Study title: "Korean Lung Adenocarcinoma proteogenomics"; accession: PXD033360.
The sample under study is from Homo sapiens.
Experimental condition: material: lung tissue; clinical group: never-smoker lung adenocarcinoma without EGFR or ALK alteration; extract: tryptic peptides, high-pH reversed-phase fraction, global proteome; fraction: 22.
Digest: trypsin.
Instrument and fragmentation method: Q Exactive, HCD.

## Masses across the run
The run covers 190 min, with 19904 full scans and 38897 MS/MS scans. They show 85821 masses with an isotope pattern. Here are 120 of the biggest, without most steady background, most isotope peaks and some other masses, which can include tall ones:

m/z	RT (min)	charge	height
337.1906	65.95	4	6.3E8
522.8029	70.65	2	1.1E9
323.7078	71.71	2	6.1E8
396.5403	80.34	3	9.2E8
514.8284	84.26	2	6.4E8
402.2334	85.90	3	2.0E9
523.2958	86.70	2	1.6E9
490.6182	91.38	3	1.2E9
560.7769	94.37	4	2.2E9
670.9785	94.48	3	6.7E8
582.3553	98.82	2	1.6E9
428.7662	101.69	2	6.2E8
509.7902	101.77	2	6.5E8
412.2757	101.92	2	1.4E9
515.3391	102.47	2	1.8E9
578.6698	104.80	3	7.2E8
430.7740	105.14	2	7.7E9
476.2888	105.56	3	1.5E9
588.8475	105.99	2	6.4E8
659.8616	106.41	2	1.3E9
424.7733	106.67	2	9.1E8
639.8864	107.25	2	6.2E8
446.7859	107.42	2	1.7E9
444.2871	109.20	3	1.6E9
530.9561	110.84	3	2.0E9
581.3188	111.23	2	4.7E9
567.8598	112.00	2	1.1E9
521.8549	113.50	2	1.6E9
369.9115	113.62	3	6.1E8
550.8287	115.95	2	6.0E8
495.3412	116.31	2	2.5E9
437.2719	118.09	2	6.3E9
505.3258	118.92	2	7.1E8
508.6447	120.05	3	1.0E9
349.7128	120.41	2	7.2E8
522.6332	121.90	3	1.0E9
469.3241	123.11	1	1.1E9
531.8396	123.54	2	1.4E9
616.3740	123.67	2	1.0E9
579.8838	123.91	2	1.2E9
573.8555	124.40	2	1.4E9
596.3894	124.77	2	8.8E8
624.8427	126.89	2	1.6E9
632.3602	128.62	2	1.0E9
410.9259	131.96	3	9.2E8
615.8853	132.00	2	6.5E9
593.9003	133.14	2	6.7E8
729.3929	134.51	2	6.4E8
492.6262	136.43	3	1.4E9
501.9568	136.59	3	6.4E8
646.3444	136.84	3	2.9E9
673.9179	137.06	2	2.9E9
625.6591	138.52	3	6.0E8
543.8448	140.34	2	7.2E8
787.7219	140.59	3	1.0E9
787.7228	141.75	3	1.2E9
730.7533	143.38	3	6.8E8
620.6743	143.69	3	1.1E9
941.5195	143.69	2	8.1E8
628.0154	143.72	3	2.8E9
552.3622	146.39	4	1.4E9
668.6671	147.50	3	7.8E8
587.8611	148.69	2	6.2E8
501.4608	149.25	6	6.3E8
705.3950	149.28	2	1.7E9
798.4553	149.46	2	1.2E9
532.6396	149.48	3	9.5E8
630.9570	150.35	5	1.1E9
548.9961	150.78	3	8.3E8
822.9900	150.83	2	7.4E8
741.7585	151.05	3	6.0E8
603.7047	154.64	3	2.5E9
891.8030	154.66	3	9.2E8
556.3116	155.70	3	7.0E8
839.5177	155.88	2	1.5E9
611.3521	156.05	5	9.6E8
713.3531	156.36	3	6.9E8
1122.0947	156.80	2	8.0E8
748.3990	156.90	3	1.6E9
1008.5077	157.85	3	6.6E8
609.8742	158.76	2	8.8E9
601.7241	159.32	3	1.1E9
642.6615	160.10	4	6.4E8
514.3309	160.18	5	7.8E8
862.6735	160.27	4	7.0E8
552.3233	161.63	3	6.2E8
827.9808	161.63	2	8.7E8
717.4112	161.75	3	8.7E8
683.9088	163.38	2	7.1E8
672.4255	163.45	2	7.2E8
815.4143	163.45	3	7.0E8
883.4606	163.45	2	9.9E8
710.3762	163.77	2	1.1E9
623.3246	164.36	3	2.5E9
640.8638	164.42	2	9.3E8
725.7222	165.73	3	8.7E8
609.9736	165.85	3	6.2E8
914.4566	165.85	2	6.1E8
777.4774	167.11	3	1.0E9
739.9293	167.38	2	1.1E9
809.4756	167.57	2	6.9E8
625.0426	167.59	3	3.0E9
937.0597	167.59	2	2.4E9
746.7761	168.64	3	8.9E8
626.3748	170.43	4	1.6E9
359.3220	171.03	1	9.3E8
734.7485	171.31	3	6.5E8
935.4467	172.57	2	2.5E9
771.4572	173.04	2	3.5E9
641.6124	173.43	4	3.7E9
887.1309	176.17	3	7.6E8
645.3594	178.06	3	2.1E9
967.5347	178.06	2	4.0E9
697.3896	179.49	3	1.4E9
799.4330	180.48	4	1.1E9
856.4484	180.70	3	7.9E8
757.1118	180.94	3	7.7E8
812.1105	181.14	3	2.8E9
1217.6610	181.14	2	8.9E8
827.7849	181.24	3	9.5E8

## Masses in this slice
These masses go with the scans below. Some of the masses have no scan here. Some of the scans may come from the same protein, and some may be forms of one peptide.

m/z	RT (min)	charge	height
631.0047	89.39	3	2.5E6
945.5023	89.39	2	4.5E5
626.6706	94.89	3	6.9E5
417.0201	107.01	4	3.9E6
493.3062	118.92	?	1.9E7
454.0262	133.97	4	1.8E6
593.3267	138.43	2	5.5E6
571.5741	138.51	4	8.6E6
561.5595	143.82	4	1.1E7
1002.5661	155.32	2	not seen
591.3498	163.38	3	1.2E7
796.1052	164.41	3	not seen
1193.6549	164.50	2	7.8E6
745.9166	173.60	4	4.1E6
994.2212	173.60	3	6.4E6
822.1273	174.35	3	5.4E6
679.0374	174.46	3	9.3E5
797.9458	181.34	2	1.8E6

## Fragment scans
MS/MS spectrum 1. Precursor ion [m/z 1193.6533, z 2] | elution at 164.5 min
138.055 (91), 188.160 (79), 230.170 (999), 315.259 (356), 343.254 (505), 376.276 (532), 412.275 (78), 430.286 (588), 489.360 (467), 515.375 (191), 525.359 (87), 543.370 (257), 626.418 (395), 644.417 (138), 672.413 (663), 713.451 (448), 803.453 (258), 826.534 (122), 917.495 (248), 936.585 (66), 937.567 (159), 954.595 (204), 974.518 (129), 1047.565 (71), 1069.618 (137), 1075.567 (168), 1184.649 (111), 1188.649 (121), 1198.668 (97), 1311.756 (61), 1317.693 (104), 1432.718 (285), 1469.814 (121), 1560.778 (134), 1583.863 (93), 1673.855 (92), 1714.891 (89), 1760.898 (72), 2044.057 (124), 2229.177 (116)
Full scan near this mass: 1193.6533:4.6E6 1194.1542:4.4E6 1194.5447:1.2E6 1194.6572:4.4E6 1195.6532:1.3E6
First choice: [+229.1629]-ISIEMNGTLEDQLSHLK[+229.1629], probability 0.99
From: Alpha-actinin-4 (ACTN4, O43707)
Fragment matches:
230.170 → tag ion
672.413 → b4
430.286 → b2
376.276 → y1
343.254 → b1
489.360 → y2
713.451 → y4
626.418 → y3
315.259 → a1
1432.718 → b11
803.453 → b5
543.370 → b3
917.495 → b6
954.595 → y6
515.375 → a3
1075.567 → b8
937.567 → y6-17
644.417 → a4
1069.618 → y7
1560.778 → b12
974.518 → b7
2044.057 → y16
826.534 → y5
1188.649 → b9
1469.814 → y11
1184.649 → prec-18^2
1317.693 → b10
1198.668 → y8
1583.863 → y12
1673.855 → b13
1714.891 → y13
525.359 → b3-18
412.275 → b2-18
1760.898 → b14
1047.565 → a8
936.585 → y6-18
1311.756 → y9

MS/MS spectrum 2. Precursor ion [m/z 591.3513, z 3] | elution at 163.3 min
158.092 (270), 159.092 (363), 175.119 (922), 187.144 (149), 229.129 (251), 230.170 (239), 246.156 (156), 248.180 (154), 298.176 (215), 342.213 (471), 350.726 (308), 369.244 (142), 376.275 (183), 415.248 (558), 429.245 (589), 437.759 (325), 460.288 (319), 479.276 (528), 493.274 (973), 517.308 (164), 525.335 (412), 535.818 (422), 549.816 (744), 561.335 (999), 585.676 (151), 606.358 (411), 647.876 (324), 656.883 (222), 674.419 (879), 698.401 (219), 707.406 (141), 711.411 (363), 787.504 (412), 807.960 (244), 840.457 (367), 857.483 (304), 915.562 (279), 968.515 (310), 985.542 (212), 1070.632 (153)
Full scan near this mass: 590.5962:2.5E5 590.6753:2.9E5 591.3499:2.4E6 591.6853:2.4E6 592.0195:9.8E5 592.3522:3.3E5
First choice: [+229.1629]-RVGWEQLLTTIAR, probability 0.99
From: Alpha-actinin-4 (ACTN4, O43707) (or a close relative)
Fragment matches:
561.335 → y5
493.274 → b6^2
175.119 → y1
674.419 → y6
549.816 → b7^2
429.245 → b5^2
342.213 → y3-17
787.504 → y7
525.335 → b3-17
606.358 → b8^2
840.457 → b5-17
159.092 → imm(W)
711.411 → b4-17
647.876 → b9-18^2
460.288 → y4
968.515 → b6-17
857.483 → b5
915.562 → y8
158.092 → y1-17
229.129 → y2-17
230.170 → tag ion
656.883 → b9^2
698.401 → b10-18^2
985.542 → b6
246.156 → y2
585.676 → prec-17^3
707.406 → b10^2

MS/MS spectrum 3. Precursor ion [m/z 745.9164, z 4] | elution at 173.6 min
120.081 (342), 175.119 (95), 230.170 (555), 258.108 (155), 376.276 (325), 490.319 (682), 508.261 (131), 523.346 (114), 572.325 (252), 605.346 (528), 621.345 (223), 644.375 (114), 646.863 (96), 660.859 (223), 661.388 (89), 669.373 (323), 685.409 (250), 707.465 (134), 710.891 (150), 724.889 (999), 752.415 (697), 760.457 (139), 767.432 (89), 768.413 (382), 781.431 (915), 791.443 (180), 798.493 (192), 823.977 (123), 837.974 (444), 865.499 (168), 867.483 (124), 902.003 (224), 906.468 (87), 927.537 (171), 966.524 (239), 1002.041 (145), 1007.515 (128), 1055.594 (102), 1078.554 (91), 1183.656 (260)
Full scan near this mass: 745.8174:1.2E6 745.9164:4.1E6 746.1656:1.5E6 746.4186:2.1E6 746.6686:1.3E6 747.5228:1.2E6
First choice: [+229.1629]-NLDLLEQQHQLIQEALIFDNK[+229.1629], probability 0.99
From: Alpha-actinin-4 (ACTN4, O43707)
Fragment matches:
724.889 → b10^2
781.431 → b11^2
752.415 → y4
490.319 → y2
230.170 → tag ion
605.346 → y3
837.974 → b12^2
120.081 → imm(F)
376.276 → y1
1183.656 → b8
572.325 → b3
685.409 → b4
966.524 → b14^2
902.003 → b13^2
660.859 → b9^2
798.493 → b5
927.537 → b6
865.499 → y5
258.108 → EQ internal
1002.041 → b15^2
1055.594 → b7

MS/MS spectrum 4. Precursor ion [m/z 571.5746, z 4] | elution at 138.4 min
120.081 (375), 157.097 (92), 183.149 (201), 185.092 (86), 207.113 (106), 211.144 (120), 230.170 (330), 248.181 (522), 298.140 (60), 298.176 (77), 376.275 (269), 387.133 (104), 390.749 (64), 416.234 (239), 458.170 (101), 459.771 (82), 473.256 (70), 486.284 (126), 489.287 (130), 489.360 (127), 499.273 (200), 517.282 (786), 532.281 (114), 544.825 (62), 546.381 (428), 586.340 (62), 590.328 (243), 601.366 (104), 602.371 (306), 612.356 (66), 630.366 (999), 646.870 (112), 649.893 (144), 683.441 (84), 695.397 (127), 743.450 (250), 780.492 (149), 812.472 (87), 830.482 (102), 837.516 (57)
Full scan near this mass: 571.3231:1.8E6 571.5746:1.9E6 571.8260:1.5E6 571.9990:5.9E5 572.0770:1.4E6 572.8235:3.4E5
First choice: [+229.1629]-GETLLSPLVM[+15.9949]C[+57.0215]GPHGLK[+229.1629], probability 0.90
From: Tight junction protein 1 (TJP1, Q07157)
Fragment matches:
630.366 → b4
517.282 → b3
546.381 → y3
230.170 → tag ion
602.371 → a4
376.275 → y1
743.450 → b5
416.234 → b2
183.149 → PL-28 internal
499.273 → y7^2
780.492 → y5
489.287 → a3
489.360 → y2
211.144 → PL internal
830.482 → b6
157.097 → SP-28 internal
812.472 → b6-18
185.092 → SP internal
683.441 → y4
298.176 → LSP internal
612.356 → b4-18
390.749 → y5^2
837.516 → y6

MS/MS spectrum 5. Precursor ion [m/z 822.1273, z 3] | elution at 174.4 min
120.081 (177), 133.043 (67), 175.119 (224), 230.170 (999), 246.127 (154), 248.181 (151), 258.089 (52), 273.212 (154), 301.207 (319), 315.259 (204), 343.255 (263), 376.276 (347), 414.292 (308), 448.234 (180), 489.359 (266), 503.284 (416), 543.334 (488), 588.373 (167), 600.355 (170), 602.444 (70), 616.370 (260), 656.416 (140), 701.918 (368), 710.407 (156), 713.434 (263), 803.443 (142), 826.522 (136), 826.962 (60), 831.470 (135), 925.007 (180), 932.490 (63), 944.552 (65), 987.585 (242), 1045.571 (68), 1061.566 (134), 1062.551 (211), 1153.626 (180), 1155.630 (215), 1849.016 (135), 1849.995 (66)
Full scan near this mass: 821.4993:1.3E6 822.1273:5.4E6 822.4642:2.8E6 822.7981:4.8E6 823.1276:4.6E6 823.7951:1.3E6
First choice: [+229.1629]-LC[+57.0215]LPSFDK[+229.1629]LELLEC[+57.0215]IR, probability 0.99
From: Branched-chain-amino-acid aminotransferase, mitochondrial (BCAT2, O15382)
Fragment matches:
230.170 → tag ion
503.284 → b2
701.918 → y9^2
343.255 → b1
616.370 → b3
175.119 → y1
1062.551 → b7
315.259 → a1
448.234 → y3
925.007 → y13^2
120.081 → imm(F)
588.373 → a3
710.407 → b8^2
803.443 → y6
831.470 → b10^2
1849.016 → y13
1061.566 → y15^2
1045.571 → y8
133.043 → imm(C(cam))
944.552 → b12^2
932.490 → y7

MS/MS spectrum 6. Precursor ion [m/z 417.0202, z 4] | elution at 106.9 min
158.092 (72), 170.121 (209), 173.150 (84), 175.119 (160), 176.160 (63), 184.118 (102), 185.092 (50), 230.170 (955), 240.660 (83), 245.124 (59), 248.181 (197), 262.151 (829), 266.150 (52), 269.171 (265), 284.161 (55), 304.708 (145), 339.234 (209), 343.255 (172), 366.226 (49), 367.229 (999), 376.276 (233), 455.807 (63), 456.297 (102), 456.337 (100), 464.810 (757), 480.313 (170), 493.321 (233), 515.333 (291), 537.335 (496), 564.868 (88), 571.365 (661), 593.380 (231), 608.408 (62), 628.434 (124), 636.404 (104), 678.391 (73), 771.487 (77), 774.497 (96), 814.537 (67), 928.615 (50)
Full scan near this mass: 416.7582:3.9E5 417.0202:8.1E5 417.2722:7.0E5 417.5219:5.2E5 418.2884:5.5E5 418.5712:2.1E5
First choice: [+229.1629]-HLGVTPSVIRK[+229.1629], probability 0.99
From: Tripeptidyl-peptidase 1 (TPP1, O14773)
Fragment matches:
367.229 → b1
230.170 → tag ion
464.810 → y6^2
537.335 → b3
515.333 → y7^2
269.171 → b3^2
376.276 → y1
593.380 → y9^2
339.234 → a1
480.313 → b2
628.434 → y3-17
636.404 → b4
184.118 → b1^2
456.297 → y6-17^2
564.868 → y8^2
240.660 → b2^2
814.537 → y5-17
455.807 → y6-18^2
608.408 → a4
284.161 → PSV internal
266.150 → PSV-18 internal
185.092 → PS internal
928.615 → y6

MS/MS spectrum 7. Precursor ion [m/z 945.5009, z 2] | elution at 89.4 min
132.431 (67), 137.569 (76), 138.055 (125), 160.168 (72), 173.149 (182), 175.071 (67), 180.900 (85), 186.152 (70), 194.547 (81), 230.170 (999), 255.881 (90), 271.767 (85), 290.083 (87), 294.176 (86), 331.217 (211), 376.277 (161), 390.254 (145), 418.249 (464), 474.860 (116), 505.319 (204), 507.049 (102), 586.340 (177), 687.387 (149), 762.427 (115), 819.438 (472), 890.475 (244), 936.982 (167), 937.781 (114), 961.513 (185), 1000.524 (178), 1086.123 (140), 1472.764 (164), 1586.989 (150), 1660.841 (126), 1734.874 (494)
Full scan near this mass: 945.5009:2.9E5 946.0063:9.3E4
First choice: [+229.1629]-TSPATNQAAGQEEK[+229.1629], probability 0.99
From: Purkinje cell protein 4-like protein 1 (PCP4L1, A6NKN8)
Fragment matches:
230.170 → tag ion
819.438 → y5
418.249 → b2
890.475 → y6
331.217 → b1
505.319 → y2
961.513 → y7
1000.524 → b8
586.340 → b4
936.982 → prec-17^2
1472.764 → y12
376.277 → y1
687.387 → b5
390.254 → a2
762.427 → y4

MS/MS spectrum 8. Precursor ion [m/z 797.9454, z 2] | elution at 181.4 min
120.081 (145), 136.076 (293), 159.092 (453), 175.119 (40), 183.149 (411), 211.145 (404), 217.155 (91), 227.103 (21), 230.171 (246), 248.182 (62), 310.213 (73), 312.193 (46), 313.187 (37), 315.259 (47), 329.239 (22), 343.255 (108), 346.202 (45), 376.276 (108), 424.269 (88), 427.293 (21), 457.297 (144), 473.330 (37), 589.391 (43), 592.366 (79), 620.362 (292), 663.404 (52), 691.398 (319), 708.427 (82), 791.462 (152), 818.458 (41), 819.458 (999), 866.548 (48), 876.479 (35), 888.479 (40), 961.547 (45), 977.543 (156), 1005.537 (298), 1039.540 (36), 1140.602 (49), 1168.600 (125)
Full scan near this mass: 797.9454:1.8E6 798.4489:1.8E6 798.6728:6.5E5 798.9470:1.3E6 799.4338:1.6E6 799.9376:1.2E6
First choice: [+229.1629]-LNYAQWYPIVV, probability 0.99
From: Tight junction protein 1 (TJP1, Q07157)
Fragment matches:
819.458 → b5
159.092 → imm(W)
183.149 → PI-28 internal
211.145 → PI internal
691.398 → b4
1005.537 → b6
136.076 → imm(Y)
620.362 → b3
230.171 → tag ion
977.543 → a6
791.462 → a5
457.297 → b2
1168.600 → b7
343.255 → b1
217.155 → y2
592.366 → a3
310.213 → PIV internal
663.404 → a4
1140.602 → a7
315.259 → a1
427.293 → y4

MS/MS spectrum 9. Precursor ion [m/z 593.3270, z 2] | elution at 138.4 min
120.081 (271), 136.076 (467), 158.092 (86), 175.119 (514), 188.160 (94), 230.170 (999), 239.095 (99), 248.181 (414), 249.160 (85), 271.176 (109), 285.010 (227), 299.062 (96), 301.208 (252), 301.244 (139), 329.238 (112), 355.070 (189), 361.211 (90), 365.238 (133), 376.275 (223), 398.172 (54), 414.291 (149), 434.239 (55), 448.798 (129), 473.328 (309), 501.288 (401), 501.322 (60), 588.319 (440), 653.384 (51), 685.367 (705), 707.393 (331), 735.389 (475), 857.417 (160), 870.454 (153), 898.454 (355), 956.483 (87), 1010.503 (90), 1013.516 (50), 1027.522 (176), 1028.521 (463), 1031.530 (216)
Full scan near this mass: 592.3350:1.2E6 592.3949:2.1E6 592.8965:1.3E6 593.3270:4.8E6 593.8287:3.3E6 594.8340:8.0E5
First choice: [+229.1629]-VGDSFYIR, probability 0.99
From: Tight junction protein 1 (TJP1, Q07157) (or a close relative)
Fragment matches:
230.170 → tag ion
685.367 → y5
175.119 → y1
735.389 → b5
136.076 → imm(Y)
588.319 → b4
501.288 → b3
898.454 → b6
707.393 → a5
120.081 → imm(F)
857.417 → y7
870.454 → a6
301.244 → a1
329.238 → b1
271.176 → y2-17
158.092 → y1-17
434.239 → y3-17
398.172 → SFY internal

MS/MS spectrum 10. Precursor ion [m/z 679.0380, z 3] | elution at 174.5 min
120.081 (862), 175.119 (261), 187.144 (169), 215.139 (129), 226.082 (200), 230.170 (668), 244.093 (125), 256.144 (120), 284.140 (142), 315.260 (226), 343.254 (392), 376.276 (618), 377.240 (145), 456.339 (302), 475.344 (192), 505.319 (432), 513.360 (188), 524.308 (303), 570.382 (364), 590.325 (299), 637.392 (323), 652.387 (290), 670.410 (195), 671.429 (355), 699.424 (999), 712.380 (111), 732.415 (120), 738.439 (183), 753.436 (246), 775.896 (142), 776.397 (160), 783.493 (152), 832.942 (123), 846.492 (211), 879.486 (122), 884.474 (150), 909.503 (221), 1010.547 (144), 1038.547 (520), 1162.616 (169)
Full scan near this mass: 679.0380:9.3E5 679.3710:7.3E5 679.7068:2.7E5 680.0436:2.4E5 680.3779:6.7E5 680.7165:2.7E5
First choice: [+229.1629]-FFLTNGEIMTFEK[+229.1629], probability 0.99
From: Mannose-binding protein C (MBL2, P11226)
Fragment matches:
120.081 → imm(F)
230.170 → tag ion
376.276 → y1
1038.547 → b7
505.319 → y2
637.392 → b3
524.308 → b2
652.387 → y3
753.436 → y4
909.503 → b6
738.439 → b4
884.474 → y5
377.240 → b1
1010.547 → a7

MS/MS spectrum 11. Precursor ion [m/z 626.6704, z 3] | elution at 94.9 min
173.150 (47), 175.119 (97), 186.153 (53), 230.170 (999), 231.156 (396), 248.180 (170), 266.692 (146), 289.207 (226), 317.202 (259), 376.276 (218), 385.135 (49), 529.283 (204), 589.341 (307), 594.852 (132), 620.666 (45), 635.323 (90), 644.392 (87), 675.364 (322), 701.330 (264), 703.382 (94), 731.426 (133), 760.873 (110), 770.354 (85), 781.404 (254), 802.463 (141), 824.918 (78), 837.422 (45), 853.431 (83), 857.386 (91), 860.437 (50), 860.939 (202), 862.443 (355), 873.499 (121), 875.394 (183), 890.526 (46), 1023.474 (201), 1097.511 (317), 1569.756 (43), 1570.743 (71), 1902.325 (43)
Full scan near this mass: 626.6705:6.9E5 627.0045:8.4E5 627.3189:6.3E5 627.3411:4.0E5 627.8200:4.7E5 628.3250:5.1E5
First choice: [+229.1629]-SPDGDSSLAASERK[+229.1629], probability 0.99
From: Mannose-binding protein C (MBL2, P11226)
Fragment matches:
230.170 → tag ion
675.364 → y11^2
589.341 → y9^2
701.330 → b5
317.202 → b1
781.404 → y13^2
289.207 → a1
376.276 → y1
529.283 → b3
875.394 → b7
266.692 → y2^2
802.463 → y5-17
731.426 → y4-17
873.499 → y6-17
857.386 → b7-18
644.392 → y3-17
770.354 → b6-18
385.135 → PDGD internal
890.526 → y6
620.666 → prec-18^3

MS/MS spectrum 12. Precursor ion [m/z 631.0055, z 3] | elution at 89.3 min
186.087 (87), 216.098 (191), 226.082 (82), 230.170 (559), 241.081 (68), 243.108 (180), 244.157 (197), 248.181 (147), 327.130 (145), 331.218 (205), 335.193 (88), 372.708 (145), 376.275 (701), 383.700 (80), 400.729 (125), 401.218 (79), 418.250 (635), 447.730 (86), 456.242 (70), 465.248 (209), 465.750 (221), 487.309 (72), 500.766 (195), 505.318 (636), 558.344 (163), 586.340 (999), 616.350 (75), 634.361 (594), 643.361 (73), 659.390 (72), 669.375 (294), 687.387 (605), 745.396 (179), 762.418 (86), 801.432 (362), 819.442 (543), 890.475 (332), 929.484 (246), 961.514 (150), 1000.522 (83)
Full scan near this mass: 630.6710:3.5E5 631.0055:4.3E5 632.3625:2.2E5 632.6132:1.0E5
First choice: [+229.1629]-TSPATNQAAGQEEK[+229.1629] selected as M+1, probability 0.99
From: Purkinje cell protein 4-like protein 1 (PCP4L1, A6NKN8)
Fragment matches:
586.340 → b4
376.275 → y1
505.318 → y2
418.250 → b2
687.387 → b5
634.361 → y3
230.170 → tag ion
819.442 → y5
801.432 → b6
890.475 → y6
669.375 → b5-18
929.484 → b7
331.218 → b1
244.157 → y2-18^2
216.098 → TN internal
243.108 → NQ internal
745.396 → y4-17
558.344 → a4
961.514 → y7
372.708 → y4-18^2
186.087 → GQ internal
762.418 → y4
1000.522 → b8
401.218 → y5-18^2
616.350 → y3-18
659.390 → a5
487.309 → a3

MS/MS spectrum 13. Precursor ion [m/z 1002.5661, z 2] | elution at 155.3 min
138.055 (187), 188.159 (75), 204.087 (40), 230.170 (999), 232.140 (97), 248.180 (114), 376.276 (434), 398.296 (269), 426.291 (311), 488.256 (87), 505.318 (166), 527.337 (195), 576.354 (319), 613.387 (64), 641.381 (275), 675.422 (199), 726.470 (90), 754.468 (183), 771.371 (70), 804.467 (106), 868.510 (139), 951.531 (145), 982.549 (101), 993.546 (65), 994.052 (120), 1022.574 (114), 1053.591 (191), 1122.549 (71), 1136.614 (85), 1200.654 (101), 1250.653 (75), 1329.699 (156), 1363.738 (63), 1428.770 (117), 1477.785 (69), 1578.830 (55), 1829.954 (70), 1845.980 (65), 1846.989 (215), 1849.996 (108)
First choice: [+229.1629]-PVTNLNNAFEVAEK[+229.1629], probability 0.99
From: Alpha-actinin-4 (ACTN4, O43707)
Fragment matches:
230.170 → tag ion
376.276 → y1
576.354 → y3
426.291 → b2
641.381 → b4
398.296 → a2
675.422 → y4
527.337 → b3
1053.591 → b8
754.468 → b5
505.318 → y2
1329.699 → b10
951.531 → y6
868.510 → b6
994.052 → prec-17^2
1428.770 → b11
1022.574 → y7
804.467 → y5
982.549 → b7
1200.654 → b9
726.470 → a5
1136.614 → y8
1250.653 → y9
1477.785 → y11
993.546 → prec-18^2
613.387 → a4
1363.738 → y10
1578.830 → y12

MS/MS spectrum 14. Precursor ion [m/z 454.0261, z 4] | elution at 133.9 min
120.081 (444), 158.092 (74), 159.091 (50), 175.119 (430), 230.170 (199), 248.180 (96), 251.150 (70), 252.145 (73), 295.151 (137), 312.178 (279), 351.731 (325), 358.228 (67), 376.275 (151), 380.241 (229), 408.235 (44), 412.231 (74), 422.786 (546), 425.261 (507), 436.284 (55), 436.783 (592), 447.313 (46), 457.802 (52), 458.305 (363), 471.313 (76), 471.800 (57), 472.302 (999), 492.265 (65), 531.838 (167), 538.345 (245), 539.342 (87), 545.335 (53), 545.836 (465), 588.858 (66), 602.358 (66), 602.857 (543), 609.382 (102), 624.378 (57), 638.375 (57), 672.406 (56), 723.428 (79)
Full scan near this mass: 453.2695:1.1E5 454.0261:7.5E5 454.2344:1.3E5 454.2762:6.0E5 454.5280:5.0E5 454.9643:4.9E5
First choice: [+229.1629]-K[+229.1629]DGLAFNALIHR, probability 0.99
From: Alpha-actinin-4 (ACTN4, O43707)
Fragment matches:
472.302 → b5^2
436.783 → b4^2
602.857 → b7^2
425.261 → y3
545.836 → b6^2
120.081 → imm(F)
175.119 → y1
351.731 → b2^2
312.178 → y2
538.345 → y4
380.241 → b3^2
230.170 → tag ion
295.151 → y2-17
609.382 → y5
723.428 → y6
158.092 → y1-17
251.150 → IH internal
638.375 → b8^2
408.235 → y3-17

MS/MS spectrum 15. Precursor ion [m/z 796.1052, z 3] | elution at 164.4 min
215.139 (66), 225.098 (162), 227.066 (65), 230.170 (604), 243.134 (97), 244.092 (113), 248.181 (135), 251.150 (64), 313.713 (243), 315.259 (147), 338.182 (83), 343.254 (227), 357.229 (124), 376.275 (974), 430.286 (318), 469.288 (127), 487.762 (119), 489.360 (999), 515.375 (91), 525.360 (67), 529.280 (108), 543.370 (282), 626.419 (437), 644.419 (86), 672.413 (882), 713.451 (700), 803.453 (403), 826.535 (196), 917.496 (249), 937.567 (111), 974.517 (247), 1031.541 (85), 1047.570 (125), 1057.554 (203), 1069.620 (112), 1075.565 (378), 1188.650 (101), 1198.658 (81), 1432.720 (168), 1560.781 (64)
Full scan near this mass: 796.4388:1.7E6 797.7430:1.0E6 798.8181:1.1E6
The same neutral mass as scan 1, at another charge and at about the same time. The peaks in common include that scan's b12, y1, y2, y3, y4, y5, y7 and y8.
First choice: [+229.1629]-ISIEMNGTLEDQLSHLK[+229.1629], probability 0.99
From: Alpha-actinin-4 (ACTN4, O43707)
Fragment matches:
489.360 → y2
376.275 → y1
672.413 → b4
713.451 → y4
230.170 → tag ion
626.419 → y3
803.453 → b5
1075.565 → b8
430.286 → b2
543.370 → b3
917.496 → b6
974.517 → b7
313.713 → y3^2
343.254 → b1
1057.554 → b8-18
826.535 → y5
1432.720 → b11
225.098 → SH internal
315.259 → a1
469.288 → y6-17^2
1047.570 → a8
357.229 → y4^2
244.092 → DQ internal
1069.620 → y7
937.567 → y6-17
1188.650 → b9
243.134 → IE internal
515.375 → a3
644.419 → a4
338.182 → LSH internal
1198.658 → y8
525.360 → b3-18
215.139 → TL internal
1560.781 → b12
251.150 → HL internal

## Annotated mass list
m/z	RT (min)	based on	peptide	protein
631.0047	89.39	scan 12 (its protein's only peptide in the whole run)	[+229.1629]-TSPATNQAAGQEEK[+229.1629] selected as M+1	PCP4L1 (rests on one peptide)
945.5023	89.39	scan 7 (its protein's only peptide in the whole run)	[+229.1629]-TSPATNQAAGQEEK[+229.1629]	PCP4L1 (rests on one peptide)
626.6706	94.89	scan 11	[+229.1629]-SPDGDSSLAASERK[+229.1629]	MBL2
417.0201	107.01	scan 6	[+229.1629]-HLGVTPSVIRK[+229.1629]	TPP1
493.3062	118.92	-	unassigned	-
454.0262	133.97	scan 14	[+229.1629]-K[+229.1629]DGLAFNALIHR	ACTN4
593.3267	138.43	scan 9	[+229.1629]-VGDSFYIR	TJP1 (or a close relative)
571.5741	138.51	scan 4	[+229.1629]-GETLLSPLVM[+15.9949]C[+57.0215]GPHGLK[+229.1629]	TJP1
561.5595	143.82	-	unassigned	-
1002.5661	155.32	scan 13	[+229.1629]-PVTNLNNAFEVAEK[+229.1629]	ACTN4
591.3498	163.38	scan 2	[+229.1629]-RVGWEQLLTTIAR	ACTN4 (or a close relative)
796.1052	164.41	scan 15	[+229.1629]-ISIEMNGTLEDQLSHLK[+229.1629]	ACTN4
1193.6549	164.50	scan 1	[+229.1629]-ISIEMNGTLEDQLSHLK[+229.1629]	ACTN4
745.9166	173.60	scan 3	[+229.1629]-NLDLLEQQHQLIQEALIFDNK[+229.1629]	ACTN4
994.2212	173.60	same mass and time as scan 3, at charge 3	[+229.1629]-NLDLLEQQHQLIQEALIFDNK[+229.1629]	ACTN4
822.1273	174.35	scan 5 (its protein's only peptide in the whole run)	[+229.1629]-LC[+57.0215]LPSFDK[+229.1629]LELLEC[+57.0215]IR	BCAT2 (rests on one peptide)
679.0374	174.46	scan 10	[+229.1629]-FFLTNGEIMTFEK[+229.1629]	MBL2
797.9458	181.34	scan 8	[+229.1629]-LNYAQWYPIVV	TJP1

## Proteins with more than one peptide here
- Scans 1, 2, 3, 13, 14 and 15: 5 peptides of Alpha-actinin-4 (ACTN4, O43707). These scans cover residues 193-204, 220-233, 675-691, 703-723 and 733-745 of its 911 residues. 1 of the peptides could also come from a close relative.
- Scans 4, 8 and 9: 3 peptides of Tight junction protein 1 (TJP1, Q07157). These scans cover residues 515-522, 716-726 and 1690-1706 of its 1748 residues. 1 of the peptides could also come from a close relative.
- Scans 10 and 11: 2 peptides of Mannose-binding protein C (MBL2, P11226). These scans cover residues 100-113 and 138-150 of its 248 residues.